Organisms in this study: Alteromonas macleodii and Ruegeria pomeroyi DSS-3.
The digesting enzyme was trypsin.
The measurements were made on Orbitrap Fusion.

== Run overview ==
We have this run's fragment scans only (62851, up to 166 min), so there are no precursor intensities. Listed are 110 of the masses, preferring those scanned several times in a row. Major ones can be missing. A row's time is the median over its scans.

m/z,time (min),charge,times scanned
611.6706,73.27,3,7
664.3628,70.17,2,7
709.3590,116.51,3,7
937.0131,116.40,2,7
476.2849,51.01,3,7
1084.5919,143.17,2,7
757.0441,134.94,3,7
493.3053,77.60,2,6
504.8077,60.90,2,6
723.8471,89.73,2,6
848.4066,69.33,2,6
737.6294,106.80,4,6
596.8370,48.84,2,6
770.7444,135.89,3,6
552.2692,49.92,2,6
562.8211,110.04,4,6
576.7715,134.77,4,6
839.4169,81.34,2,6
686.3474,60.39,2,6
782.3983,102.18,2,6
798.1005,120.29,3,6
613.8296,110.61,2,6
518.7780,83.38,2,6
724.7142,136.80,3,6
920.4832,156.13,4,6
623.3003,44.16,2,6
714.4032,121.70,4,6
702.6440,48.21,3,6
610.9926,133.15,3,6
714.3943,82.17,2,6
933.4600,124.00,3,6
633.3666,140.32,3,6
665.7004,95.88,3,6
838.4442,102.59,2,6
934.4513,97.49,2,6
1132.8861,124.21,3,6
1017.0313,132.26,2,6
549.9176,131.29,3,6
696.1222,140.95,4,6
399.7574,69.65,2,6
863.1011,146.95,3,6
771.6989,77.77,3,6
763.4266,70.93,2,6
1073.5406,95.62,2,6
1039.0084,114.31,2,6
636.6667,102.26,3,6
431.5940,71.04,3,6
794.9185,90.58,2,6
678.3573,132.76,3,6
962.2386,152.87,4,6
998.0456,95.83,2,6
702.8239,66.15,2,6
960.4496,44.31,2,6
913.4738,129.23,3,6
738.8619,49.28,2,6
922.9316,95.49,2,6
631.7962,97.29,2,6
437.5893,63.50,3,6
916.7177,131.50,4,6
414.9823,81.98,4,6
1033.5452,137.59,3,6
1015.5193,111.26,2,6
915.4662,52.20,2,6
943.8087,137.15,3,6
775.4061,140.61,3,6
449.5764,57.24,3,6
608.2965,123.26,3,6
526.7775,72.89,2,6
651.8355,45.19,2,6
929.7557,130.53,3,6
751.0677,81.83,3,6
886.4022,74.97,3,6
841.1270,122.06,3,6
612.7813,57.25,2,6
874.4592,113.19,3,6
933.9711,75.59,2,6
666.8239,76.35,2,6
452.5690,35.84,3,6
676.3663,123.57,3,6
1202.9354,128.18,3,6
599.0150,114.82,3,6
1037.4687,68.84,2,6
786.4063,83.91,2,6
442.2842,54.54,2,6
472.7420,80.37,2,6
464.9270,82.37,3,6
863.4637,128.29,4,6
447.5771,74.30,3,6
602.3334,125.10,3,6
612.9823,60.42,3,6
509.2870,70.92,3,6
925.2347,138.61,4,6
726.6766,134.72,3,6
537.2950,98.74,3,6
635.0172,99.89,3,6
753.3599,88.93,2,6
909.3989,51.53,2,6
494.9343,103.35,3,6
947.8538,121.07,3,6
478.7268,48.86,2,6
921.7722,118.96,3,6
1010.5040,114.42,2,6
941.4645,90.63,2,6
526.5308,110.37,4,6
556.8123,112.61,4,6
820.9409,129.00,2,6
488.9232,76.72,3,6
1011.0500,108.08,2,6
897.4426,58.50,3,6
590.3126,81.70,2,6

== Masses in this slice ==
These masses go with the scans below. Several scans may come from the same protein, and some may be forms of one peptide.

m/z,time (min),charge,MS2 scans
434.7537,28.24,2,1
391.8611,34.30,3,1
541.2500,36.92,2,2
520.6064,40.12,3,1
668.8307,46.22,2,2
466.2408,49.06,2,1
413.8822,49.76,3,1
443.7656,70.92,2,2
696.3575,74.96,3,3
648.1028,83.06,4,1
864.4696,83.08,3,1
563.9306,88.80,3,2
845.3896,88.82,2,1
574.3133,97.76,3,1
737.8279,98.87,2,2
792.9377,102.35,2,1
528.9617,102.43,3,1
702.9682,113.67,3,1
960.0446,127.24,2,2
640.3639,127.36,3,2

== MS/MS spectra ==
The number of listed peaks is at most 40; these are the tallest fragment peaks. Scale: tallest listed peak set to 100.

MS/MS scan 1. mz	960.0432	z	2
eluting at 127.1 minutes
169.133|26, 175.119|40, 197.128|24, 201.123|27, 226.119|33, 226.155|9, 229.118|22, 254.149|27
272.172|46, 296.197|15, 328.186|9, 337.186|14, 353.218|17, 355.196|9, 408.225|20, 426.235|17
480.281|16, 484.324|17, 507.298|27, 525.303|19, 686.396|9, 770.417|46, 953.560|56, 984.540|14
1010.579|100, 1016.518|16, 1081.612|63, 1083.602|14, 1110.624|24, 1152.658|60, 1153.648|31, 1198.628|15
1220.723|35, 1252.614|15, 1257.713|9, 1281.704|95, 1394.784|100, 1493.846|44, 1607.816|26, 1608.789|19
Likeliest peptide: ATGPVVIEAAGPGLLAMVPR
Posterior probability: 99%
Peak assignments: int PV-CO = 169.133, y1+ = 175.119, int PV = 197.128, int AGP = 226.119, int GPV = 254.149, y2+ = 272.172, int PVV = 296.197, int GPVV = 353.218, int TGPV = 355.196, b5-H2O+ = 408.225, b5+ = 426.235, b6-H2O+ = 507.298, b6+ = 525.303, y6+ = 686.396, y9+ = 953.560, y10+ = 1010.579, y11+ = 1081.612, y12+ = 1152.658, y13+ = 1281.704, y14+ = 1394.784, y15+ = 1493.846

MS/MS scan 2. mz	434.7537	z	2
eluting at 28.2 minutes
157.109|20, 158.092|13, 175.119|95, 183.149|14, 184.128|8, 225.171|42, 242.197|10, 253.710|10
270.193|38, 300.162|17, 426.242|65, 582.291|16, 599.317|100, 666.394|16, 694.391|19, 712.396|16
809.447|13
Likeliest peptide: RLPPTER
Posterior probability: 98%
Peak assignments: y1-H2O+ = 157.109, y1-NH3+ = 158.092, y1+ = 175.119, a2+ = 242.197, b2+ = 270.193, y5++ = 300.162, precursor-NH3++ = 426.242, y5-NH3+ = 582.291, y5+ = 599.317, a6+ = 666.394, b6+ = 694.391, y6+ = 712.396

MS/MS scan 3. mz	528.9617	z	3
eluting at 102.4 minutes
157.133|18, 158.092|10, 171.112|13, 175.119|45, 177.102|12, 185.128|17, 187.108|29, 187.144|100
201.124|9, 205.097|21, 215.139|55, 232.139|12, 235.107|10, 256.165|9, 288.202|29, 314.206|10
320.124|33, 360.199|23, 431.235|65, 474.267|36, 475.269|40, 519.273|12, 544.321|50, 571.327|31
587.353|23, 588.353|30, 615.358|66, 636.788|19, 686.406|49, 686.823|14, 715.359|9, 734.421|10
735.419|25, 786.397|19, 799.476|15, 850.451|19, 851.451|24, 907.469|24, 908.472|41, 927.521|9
Likeliest peptide: TLVAADSGALAALAQGR
Posterior probability: 99%
Peak assignments: int AL-CO = 157.133, y1-NH3+ = 158.092, int VA = 171.112, y1+ = 175.119, int AL = 185.128, a2+ = 187.144, b2+ = 215.139, y2+ = 232.139, int ALA = 256.165, b3+ = 314.206, y3+ = 360.199, y4+ = 431.235, y5+ = 544.321, y6+ = 615.358, b8+ = 715.359, b9+ = 786.397, y8+ = 799.476

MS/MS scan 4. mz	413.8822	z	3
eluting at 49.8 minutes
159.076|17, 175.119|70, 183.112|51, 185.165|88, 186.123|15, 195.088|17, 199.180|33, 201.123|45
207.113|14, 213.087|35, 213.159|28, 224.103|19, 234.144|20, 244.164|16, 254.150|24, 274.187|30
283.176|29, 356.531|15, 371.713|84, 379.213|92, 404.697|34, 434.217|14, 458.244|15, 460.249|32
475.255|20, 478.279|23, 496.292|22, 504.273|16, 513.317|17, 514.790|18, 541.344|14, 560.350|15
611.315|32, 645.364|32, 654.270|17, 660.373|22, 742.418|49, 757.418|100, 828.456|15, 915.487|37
Likeliest peptide: DGPDLPGKGEVR
Posterior probability: 90%
Peak assignments: y1+ = 175.119, y2+ = 274.187, int PGK = 283.176, y10+++ = 356.531, y7++ = 371.713, y4+ = 460.249, y6+ = 645.364, y7+ = 742.418

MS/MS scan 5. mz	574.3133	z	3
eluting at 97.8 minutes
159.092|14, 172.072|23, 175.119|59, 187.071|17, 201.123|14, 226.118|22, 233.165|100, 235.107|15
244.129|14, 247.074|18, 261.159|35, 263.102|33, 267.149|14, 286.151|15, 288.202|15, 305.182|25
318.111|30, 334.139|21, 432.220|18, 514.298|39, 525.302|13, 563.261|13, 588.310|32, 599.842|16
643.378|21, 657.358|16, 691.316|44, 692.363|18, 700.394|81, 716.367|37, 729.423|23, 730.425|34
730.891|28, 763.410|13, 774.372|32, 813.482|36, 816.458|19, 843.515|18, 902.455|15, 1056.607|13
Likeliest peptide: LFFDAADKIGPQISAK
Posterior probability: 99%
Peak assignments: y2-NH3+ = 201.123, a2+ = 233.165, b2+ = 261.159, y3+ = 305.182, int FDA = 334.139, b11++ = 588.310, y12++ = 599.842, y6+ = 643.378, y13++ = 657.358, y7+ = 700.394, y14++ = 730.891, y8+ = 813.482, y10+ = 1056.607

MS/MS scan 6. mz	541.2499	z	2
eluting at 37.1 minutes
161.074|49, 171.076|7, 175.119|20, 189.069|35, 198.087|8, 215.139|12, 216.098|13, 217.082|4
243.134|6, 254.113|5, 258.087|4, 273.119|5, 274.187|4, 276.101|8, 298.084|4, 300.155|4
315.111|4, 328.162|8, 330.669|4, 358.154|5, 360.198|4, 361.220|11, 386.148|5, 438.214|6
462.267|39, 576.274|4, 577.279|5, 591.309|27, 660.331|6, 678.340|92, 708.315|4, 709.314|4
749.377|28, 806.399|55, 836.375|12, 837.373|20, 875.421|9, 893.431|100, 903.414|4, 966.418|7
Likeliest peptide: GMSGASETSVR
Posterior probability: 99%
Peak assignments: a2+ = 161.074, y1+ = 175.119, b2+ = 189.069, int SGA-H2O = 198.087, int SGA = 216.098, int SE = 217.082, b3-H2O+ = 258.087, y2+ = 274.187, b3+ = 276.101, b4-H2O+ = 315.111, y6-H2O++ = 330.669, y3+ = 361.220, b5-H2O+ = 386.148, y9-H2O++ = 438.214, y4+ = 462.267, y5+ = 591.309, y6-H2O+ = 660.331, y6+ = 678.340, y7+ = 749.377, y8+ = 806.399, y9-H2O+ = 875.421, y9+ = 893.431

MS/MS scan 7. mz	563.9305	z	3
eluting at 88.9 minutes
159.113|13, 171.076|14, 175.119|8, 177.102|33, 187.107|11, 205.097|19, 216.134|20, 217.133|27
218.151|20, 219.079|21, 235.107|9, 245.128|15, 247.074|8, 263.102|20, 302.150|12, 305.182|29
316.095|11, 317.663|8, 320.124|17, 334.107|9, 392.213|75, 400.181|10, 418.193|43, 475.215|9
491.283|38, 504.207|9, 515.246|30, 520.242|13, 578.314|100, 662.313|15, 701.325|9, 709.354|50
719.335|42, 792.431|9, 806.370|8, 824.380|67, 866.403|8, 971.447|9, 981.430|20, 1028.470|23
Likeliest peptide: SKSDPFGFDMSVSSAK
Posterior probability: 99%
Peak assignments: int SV-CO = 159.113, int FG-CO = 177.102, int SV = 187.107, int FG = 205.097, b2+ = 216.134, int PF-CO = 217.133, y2+ = 218.151, int MS = 219.079, int FD-CO = 235.107, int PF = 245.128, int DM = 247.074, int FD = 263.102, int PFG = 302.150, y3+ = 305.182, int DMS-H2O = 316.095, int GFD = 320.124, int DMS = 334.107, y4+ = 392.213, b4-H2O+ = 400.181, b4+ = 418.193, y5+ = 491.283, b5+ = 515.246, y6+ = 578.314, b6+ = 662.313, b7-H2O+ = 701.325, y7+ = 709.354, b7+ = 719.335, y8-H2O+ = 806.370, y8+ = 824.380, b8+ = 866.403, y9+ = 971.447, b9+ = 981.430, y10+ = 1028.470

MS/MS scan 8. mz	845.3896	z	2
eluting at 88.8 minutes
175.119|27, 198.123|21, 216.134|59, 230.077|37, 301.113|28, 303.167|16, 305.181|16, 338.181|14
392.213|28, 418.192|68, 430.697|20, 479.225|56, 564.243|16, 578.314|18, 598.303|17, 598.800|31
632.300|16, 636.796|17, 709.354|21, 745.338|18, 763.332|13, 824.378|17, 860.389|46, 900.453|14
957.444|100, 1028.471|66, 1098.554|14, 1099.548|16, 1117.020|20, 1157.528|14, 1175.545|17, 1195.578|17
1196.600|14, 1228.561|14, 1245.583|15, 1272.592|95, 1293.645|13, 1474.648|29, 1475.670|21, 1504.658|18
The same neutral mass as scan 7, in a different charge state and at about the same time. The peaks in common include scan 7's b2+, b4+, y3+, y4+, y6+, y7+, y8+ and y10+.
Likeliest peptide: SKSDPFGFDMSVSSAK
Posterior probability: 99%
Peak assignments: b2-H2O+ = 198.123, b2+ = 216.134, b3+ = 303.167, y3+ = 305.181, y4+ = 392.213, b4+ = 418.192, int PFGFD = 564.243, y6+ = 578.314, y12++ = 636.796, y7+ = 709.354, b15-H2O++ = 763.332, y8+ = 824.378, y10+ = 1028.471, y11-H2O+ = 1157.528, y11+ = 1175.545, y12+ = 1272.592, y14+ = 1474.648
Further peaks fit a co-eluting peptide: NDAPEDRTESLFEAPPMAEQER (3+, m/z 844.71): y1+ = 175.119, b2+ = 230.077, b3+ = 301.113, y5+ = 632.300, y7+ = 860.389, y8+ = 957.444, b13+ = 1504.658

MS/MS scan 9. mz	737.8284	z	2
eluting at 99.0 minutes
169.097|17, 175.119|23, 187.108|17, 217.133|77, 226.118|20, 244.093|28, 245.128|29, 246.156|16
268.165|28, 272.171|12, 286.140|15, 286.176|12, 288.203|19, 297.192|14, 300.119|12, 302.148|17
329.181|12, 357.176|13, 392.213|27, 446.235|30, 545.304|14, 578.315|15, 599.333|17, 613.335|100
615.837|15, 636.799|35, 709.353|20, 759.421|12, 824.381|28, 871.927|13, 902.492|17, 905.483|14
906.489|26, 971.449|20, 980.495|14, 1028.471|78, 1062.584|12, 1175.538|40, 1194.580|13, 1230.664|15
Against scan 8, the neutral mass is about 215.12 Da lighter. The peaks in common include scan 8's y4+, y6+, y7+, y8+, y10+, y11+ and y12++.
Likeliest peptide: SDPFGFDMSVSSAK
Posterior probability: 99%
Peak assignments: b3+ = 300.119, int PFG = 302.148, y4+ = 392.213, y6+ = 578.315, y12++ = 636.799, y7+ = 709.353, y8+ = 824.381, y9+ = 971.449, y10+ = 1028.471, y11+ = 1175.538

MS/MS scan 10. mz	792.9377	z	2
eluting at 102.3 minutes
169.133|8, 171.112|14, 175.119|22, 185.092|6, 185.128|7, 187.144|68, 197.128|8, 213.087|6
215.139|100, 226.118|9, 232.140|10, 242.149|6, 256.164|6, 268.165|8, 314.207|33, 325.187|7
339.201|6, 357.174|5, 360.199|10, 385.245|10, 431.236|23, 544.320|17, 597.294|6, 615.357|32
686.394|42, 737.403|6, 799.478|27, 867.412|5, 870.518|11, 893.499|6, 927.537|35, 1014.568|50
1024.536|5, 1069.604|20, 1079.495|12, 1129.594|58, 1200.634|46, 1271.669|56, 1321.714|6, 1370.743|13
The same neutral mass as scan 3, in a different charge state and at about the same time. The peaks in common include scan 3's b3+, y1+, y2+, y3+, y4+, y5+, y6+ and y8+.
Likeliest peptide: TLVAADSGALAALAQGR
Posterior probability: 99%
Peak assignments: int VA = 171.112, y1+ = 175.119, int AL = 185.128, a2+ = 187.144, b2-H2O+ = 197.128, b2+ = 215.139, y2+ = 232.140, int VAA = 242.149, int ALA = 256.164, b3+ = 314.207, int VAAD = 357.174, y3+ = 360.199, b4+ = 385.245, y4+ = 431.236, y5+ = 544.320, y6+ = 615.357, y7+ = 686.394, y8+ = 799.478, y9+ = 870.518, y10+ = 927.537, y11+ = 1014.568, y12+ = 1129.594, y13+ = 1200.634, y14+ = 1271.669, y15+ = 1370.743

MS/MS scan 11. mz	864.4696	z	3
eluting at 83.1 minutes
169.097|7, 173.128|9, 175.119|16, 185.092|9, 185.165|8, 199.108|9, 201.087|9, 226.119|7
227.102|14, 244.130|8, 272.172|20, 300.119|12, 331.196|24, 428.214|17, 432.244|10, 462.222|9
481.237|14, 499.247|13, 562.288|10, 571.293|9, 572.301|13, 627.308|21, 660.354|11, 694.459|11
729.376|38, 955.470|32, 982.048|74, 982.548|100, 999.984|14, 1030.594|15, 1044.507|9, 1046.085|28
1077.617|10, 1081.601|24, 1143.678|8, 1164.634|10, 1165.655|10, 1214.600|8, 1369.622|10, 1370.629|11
Likeliest peptide: PSDKAQPAIVLVRPQMGENIGAAAR selected as M+2
Posterior probability: 90%
Peak assignments: y1+ = 175.119, b2+ = 185.092, b3+ = 300.119, b4+ = 428.214, b5-H2O+ = 481.237, b5+ = 499.247, b6+ = 627.308, y19++ = 982.048, y19++ isotope = 982.548, y20++ = 1046.085, y21++ = 1081.601, y12+ = 1214.600

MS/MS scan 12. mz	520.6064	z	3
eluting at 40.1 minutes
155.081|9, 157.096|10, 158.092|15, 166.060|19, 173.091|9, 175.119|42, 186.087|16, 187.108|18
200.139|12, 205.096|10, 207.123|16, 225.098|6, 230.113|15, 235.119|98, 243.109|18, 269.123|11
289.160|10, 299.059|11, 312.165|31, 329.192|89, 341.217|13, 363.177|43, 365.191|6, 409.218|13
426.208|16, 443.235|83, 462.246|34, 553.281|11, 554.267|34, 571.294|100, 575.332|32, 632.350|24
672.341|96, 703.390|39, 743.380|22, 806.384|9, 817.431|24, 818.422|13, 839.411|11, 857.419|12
Likeliest peptide: PHQVLGANATQNPGR
Posterior probability: 99%
Peak assignments: int PG = 155.081, y1-NH3+ = 158.092, int AT = 173.091, y1+ = 175.119, int AN = 186.087, a2+ = 207.123, int TQ = 230.113, b2+ = 235.119, int QN = 243.109, int NPG = 269.123, y3-NH3+ = 312.165, y3+ = 329.192, int QVL = 341.217, b3+ = 363.177, int HQV = 365.191, b8++ = 409.218, y4-NH3+ = 426.208, y4+ = 443.235, b4+ = 462.246, y5-NH3+ = 554.267, y5+ = 571.294, b5+ = 575.332, b6+ = 632.350, y6+ = 672.341, b7+ = 703.390, y7+ = 743.380, b8+ = 817.431, y8-H2O+ = 839.411, y8+ = 857.419

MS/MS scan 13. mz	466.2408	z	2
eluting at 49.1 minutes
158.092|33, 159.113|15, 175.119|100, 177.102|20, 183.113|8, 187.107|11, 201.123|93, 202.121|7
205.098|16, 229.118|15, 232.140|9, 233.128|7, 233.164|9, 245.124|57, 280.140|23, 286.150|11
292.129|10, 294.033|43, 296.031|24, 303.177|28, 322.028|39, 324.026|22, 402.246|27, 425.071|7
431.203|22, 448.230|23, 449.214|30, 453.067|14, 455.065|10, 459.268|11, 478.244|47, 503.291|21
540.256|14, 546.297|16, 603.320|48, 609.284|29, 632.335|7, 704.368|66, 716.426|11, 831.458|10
Likeliest peptide: FGGQAAAPGR
Posterior probability: 50%
Also possible: EVEASIQR (5%); other (45%)
Peak assignments for the leading candidate: y1-NH3+ = 158.092, y1+ = 175.119, a2+ = 177.102, b2+ = 205.098, y2+ = 232.140
Further peaks fit a co-eluting peptide: DLTGSNLGR (2+, m/z 466.74): b2+ = 229.118, y4+ = 459.268, y5+ = 546.297, y6+ = 603.320, y7+ = 704.368

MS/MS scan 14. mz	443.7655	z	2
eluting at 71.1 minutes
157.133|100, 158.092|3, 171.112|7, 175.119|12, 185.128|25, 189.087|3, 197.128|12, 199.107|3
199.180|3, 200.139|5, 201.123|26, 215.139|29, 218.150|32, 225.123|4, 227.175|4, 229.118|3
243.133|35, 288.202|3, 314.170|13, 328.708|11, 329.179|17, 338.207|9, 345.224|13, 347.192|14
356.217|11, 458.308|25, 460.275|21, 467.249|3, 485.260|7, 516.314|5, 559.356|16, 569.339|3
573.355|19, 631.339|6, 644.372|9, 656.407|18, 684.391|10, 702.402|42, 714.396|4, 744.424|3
Likeliest peptide: AIEILEAK
Posterior probability: 99%
Peak assignments: a2+ = 157.133, b2+ = 185.128, int IL-CO = 199.180, y2-H2O+ = 200.139, y2-NH3+ = 201.123, int IE-CO = 215.139, y2+ = 218.150, int IE-H2O = 225.123, int IL = 227.175, int IE = 243.133, b3+ = 314.170, y3-H2O+ = 329.179, int IEI-H2O = 338.207, y3+ = 347.192, int IEI = 356.217, y4+ = 460.275, int EILE = 485.260, y5+ = 573.355, y6-H2O+ = 684.391, y6+ = 702.402

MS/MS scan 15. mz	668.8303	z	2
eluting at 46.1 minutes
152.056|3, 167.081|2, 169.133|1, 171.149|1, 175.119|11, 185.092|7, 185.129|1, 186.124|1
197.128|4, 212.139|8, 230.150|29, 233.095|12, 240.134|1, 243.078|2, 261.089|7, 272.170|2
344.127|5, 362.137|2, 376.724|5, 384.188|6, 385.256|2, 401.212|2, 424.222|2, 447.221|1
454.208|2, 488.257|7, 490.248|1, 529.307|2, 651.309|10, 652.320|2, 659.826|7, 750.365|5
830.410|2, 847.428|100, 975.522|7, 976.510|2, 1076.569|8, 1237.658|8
Likeliest peptide: EMTKPVYSPER
Posterior probability: 99%
Peak assignments: int SP-H2O = 167.081, int PV-CO = 169.133, y1+ = 175.119, int SP = 185.092, int PV = 197.128, int TK-H2O = 212.139, int TK = 230.150, a2+ = 233.095, b2-H2O+ = 243.078, b2+ = 261.089, b3-H2O+ = 344.127, b3+ = 362.137, y3-NH3+ = 384.188, y3+ = 401.212, y7++ = 424.222, int PVYS = 447.221, y5+ = 651.309, precursor-H2O++ = 659.826, y6+ = 750.365, y7-NH3+ = 830.410, y7+ = 847.428, y8+ = 975.522, y9+ = 1076.569

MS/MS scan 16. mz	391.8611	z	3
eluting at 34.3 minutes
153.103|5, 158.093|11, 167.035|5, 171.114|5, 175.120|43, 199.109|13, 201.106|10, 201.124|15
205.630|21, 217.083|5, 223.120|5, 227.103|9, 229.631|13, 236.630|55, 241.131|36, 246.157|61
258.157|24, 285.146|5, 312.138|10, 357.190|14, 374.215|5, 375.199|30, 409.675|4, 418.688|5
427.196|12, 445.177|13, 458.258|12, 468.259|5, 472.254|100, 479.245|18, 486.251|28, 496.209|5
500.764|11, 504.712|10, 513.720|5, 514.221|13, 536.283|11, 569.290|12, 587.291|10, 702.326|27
Likeliest peptide: TRPMTDPEAR
Posterior probability: 99%
Peak assignments: y1-NH3+ = 158.093, y1+ = 175.120, int PE-CO = 199.109, int TD = 217.083, int PE = 227.103, y4++ = 236.630, b2-NH3+ = 241.131, y2+ = 246.157, b2+ = 258.157, b5-H2O++ = 285.146, y3-H2O+ = 357.190, y3+ = 375.199, int PMTD = 445.177, a4+ = 458.258, y4+ = 472.254, b4+ = 486.251, b5-H2O+ = 569.290, precursor++ = 587.291, b6+ = 702.326

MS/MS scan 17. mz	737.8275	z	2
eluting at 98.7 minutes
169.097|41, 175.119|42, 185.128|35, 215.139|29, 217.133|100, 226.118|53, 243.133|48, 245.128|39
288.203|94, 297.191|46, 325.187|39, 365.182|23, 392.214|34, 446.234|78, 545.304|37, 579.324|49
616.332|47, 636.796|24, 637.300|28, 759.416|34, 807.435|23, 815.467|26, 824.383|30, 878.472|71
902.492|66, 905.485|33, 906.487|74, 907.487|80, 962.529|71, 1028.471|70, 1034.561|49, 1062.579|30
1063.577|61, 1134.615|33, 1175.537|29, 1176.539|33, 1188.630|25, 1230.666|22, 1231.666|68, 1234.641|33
Same precursor as scan 9 and at about the same time. Recurring here: scan 9's y4+, y8+, y10+, y11+ and y12++.
Likeliest peptide: SDPFGFDMSVSSAK
Posterior probability: 90%
Peak assignments: y4+ = 392.214, y12++ = 636.796, y12++ isotope = 637.300, y8+ = 824.383, y10+ = 1028.471, y11+ = 1175.537, y11+ isotope = 1176.539

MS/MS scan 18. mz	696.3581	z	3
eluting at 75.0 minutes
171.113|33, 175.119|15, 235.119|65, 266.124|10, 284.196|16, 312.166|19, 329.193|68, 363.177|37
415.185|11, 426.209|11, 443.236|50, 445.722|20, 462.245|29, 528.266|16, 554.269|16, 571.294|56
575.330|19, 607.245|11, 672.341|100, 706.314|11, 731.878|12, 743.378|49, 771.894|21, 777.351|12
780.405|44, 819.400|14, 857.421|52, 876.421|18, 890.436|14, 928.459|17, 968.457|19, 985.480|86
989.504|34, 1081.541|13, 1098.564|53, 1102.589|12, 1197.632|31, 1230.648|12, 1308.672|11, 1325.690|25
Relative to scan 12, this peptide measures about 527.26 Da heavier. Shared peaks include scan 12's y1+, y3+, y4+, y5+, y6+, y7+ and y8+. Moved by the same mass: that scan's b3+ to 890.436 (b8+ here), b4+ to 989.504 (b9+ here), b5+ to 1102.589 (b10+ here), b7+ to 1230.648 (b12+ here).
Likeliest peptide: LGIEDPHQVLGANATQNPGR
Posterior probability: 99%
Peak assignments: b2+ = 171.113, y1+ = 175.119, int PH = 235.119, int HQ = 266.124, b3+ = 284.196, y3-NH3+ = 312.166, y3+ = 329.193, int PHQ = 363.177, int GIED = 415.185, y4-NH3+ = 426.209, y4+ = 443.236, b8++ = 445.722, int PHQV = 462.245, b5+ = 528.266, y5-NH3+ = 554.269, y5+ = 571.294, int PHQVL = 575.330, y6+ = 672.341, y14++ = 731.878, y7+ = 743.378, y15-NH3++ = 771.894, y15++ = 780.405, y8+ = 857.421, b8+ = 890.436, y9+ = 928.459, y10-NH3+ = 968.457, y10+ = 985.480, b9+ = 989.504, y11-NH3+ = 1081.541, y11+ = 1098.564, b10+ = 1102.589, y12+ = 1197.632, b12+ = 1230.648, y13-NH3+ = 1308.672, y13+ = 1325.690

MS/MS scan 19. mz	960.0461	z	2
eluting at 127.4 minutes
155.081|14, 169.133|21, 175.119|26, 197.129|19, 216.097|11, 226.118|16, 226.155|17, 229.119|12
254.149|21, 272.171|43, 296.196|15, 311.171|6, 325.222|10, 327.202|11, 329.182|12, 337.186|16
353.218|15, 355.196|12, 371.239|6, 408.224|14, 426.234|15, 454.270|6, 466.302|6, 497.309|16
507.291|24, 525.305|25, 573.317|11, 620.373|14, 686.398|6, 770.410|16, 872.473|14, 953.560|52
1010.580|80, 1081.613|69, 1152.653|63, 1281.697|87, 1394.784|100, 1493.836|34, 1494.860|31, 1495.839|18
The same precursor as scan 1 and at about the same time. Recurring here: that scan's y6+, y9+, y10+, y11+, y12+, y13+, y14+ and y15+.
Likeliest peptide: ATGPVVIEAAGPGLLAMVPR
Posterior probability: 99%
Peak assignments: b2-H2O+ = 155.081, int PV-CO = 169.133, y1+ = 175.119, int PV = 197.129, int AGP = 226.118, int GPV = 254.149, y2+ = 272.171, int PVV = 296.196, int GPVV = 353.218, int TGPV = 355.196, y3+ = 371.239, b5-H2O+ = 408.224, b5+ = 426.234, a6+ = 497.309, b6-H2O+ = 507.291, b6+ = 525.305, y5+ = 573.317, b7-H2O+ = 620.373, y6+ = 686.398, y9+ = 953.560, y10+ = 1010.580, y11+ = 1081.613, y12+ = 1152.653, y13+ = 1281.697, y14+ = 1394.784, y15+ = 1493.836

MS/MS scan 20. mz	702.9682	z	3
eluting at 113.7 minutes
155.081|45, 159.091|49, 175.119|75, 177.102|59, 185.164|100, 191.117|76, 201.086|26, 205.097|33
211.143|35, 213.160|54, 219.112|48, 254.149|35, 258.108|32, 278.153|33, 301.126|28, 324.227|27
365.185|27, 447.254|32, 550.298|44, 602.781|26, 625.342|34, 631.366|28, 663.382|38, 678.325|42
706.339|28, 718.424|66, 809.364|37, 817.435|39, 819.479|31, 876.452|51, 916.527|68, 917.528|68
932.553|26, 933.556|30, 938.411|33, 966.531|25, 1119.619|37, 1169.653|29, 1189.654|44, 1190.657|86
Likeliest peptide: WNFFDGTTEAEMNAQMSK
Posterior probability: 90%
Peak assignments: Imm-W = 159.091, b2+ = 301.126, y3+ = 365.185, y6+ = 678.325, y7+ = 809.364, y8+ = 938.411

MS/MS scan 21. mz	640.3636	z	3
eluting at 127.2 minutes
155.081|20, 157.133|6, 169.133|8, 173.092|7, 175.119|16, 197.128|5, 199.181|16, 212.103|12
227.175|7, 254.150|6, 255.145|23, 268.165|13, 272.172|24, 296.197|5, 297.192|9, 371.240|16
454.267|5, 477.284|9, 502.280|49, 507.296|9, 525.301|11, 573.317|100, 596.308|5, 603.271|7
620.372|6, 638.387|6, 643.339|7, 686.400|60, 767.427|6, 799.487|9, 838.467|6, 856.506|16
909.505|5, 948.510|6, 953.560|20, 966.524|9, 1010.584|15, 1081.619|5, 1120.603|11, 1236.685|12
Same neutral mass as scan 1, at another charge and at about the same time. Recurring here: that scan's b6+, y1+, y2+, y6+, y9+, y10+ and y11+.
Likeliest peptide: ATGPVVIEAAGPGLLAMVPR
Posterior probability: 99%
Peak assignments: b2-H2O+ = 155.081, int PV-CO = 169.133, b2+ = 173.092, y1+ = 175.119, int PV = 197.128, int LL-CO = 199.181, b3-H2O+ = 212.103, int LL = 227.175, int GPV = 254.150, y2-NH3+ = 255.145, int PGL = 268.165, y2+ = 272.172, int PVV = 296.197, y3+ = 371.240, y9++ = 477.284, y4+ = 502.280, b6-H2O+ = 507.296, b6+ = 525.301, y5+ = 573.317, b7-H2O+ = 620.372, b7+ = 638.387, y6+ = 686.400, b8+ = 767.427, y7+ = 799.487, b9+ = 838.467, y8+ = 856.506, b10+ = 909.505, b11-H2O+ = 948.510, y9+ = 953.560, b11+ = 966.524, y10+ = 1010.584, y11+ = 1081.619, b13+ = 1120.603

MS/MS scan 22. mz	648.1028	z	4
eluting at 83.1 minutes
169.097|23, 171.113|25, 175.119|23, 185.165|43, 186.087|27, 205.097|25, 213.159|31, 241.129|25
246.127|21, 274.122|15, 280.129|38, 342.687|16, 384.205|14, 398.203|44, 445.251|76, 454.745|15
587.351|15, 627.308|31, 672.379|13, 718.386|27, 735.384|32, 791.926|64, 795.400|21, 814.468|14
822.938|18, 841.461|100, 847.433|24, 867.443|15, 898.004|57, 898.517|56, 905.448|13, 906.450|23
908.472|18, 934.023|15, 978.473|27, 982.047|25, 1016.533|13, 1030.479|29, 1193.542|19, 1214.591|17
Likeliest peptide: PSDKAQPAIVLVRPQMGENIGAAAR
Posterior probability: 90%
Peak assignments: int PA = 169.097, int IG = 171.113, y1+ = 175.119, int IV-CO = 185.165, int IV = 213.159, b8++ = 398.203, y5+ = 445.251, b9++ = 454.745, b6+ = 627.308, y7+ = 672.379, y14++ = 735.384, y15++ = 791.926, b8+ = 795.400, y16++ = 841.461, y17++ = 898.004, y19++ = 982.047, b19++ = 1016.533, y12+ = 1214.591

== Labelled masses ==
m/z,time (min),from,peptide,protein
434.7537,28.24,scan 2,RLPPTER,DnaJ domain protein (Q5LPJ8)
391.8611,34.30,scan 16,TRPMTDPEAR,DnaJ domain protein (Q5LPJ8)
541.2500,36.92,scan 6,GMSGASETSVR,DnaJ domain protein (Q5LPJ8)
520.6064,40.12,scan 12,PHQVLGANATQNPGR,DnaJ domain protein (Q5LPJ8)
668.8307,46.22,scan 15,EMTKPVYSPER,trmJ
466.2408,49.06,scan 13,FGGQAAAPGR (uncertain),"Hydantoinase/oxoprolinase family protein (Q5LSS0), if the peptide is right"
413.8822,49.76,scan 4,DGPDLPGKGEVR,Hydantoinase/oxoprolinase family protein (Q5LSS0)
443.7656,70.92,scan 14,AIEILEAK,DnaJ domain protein (Q5LPJ8)
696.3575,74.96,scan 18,LGIEDPHQVLGANATQNPGR,DnaJ domain protein (Q5LPJ8)
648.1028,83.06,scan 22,PSDKAQPAIVLVRPQMGENIGAAAR,trmJ
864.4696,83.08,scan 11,PSDKAQPAIVLVRPQMGENIGAAAR selected as M+2,trmJ
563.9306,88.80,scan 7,SKSDPFGFDMSVSSAK,DnaJ domain protein (Q5LPJ8)
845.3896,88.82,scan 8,SKSDPFGFDMSVSSAK,DnaJ domain protein (Q5LPJ8)
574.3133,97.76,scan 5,LFFDAADKIGPQISAK,doeD
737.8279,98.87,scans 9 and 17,SDPFGFDMSVSSAK,DnaJ domain protein (Q5LPJ8)
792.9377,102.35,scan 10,TLVAADSGALAALAQGR,Thiamine diphosphokinase (Q5LTU1)
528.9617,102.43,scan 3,TLVAADSGALAALAQGR,Thiamine diphosphokinase (Q5LTU1)
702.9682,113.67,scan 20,WNFFDGTTEAEMNAQMSK,DnaJ domain protein (Q5LPJ8)
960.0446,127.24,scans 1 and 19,ATGPVVIEAAGPGLLAMVPR,Thiamine diphosphokinase (Q5LTU1)
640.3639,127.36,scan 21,ATGPVVIEAAGPGLLAMVPR,Thiamine diphosphokinase (Q5LTU1)

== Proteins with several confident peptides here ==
- Scans 1, 3, 10, 19 and 21: 2 peptides of Thiamine diphosphokinase (SPO1321, Q5LTU1). These scans cover residues 34-50 and 188-207 of its 230 residues.
- Scans 2, 6, 7, 8, 9, 12, 14, 16, 17, 18 and 20: 9 peptides of DnaJ domain protein (SPO2850, Q5LPJ8). These scans cover residues 2-17, 26-36, 76-93, 101-110, 115-134, 140-146 and 148-155 of its 206 residues.
- Scans 11, 15 and 22: 2 peptides of tRNA (cytidine/uridine-2'-O-)-methyltransferase TrmJ (trmJ, Q5LRS0). These scans cover residues 2-26 and 89-99 of its 248 residues.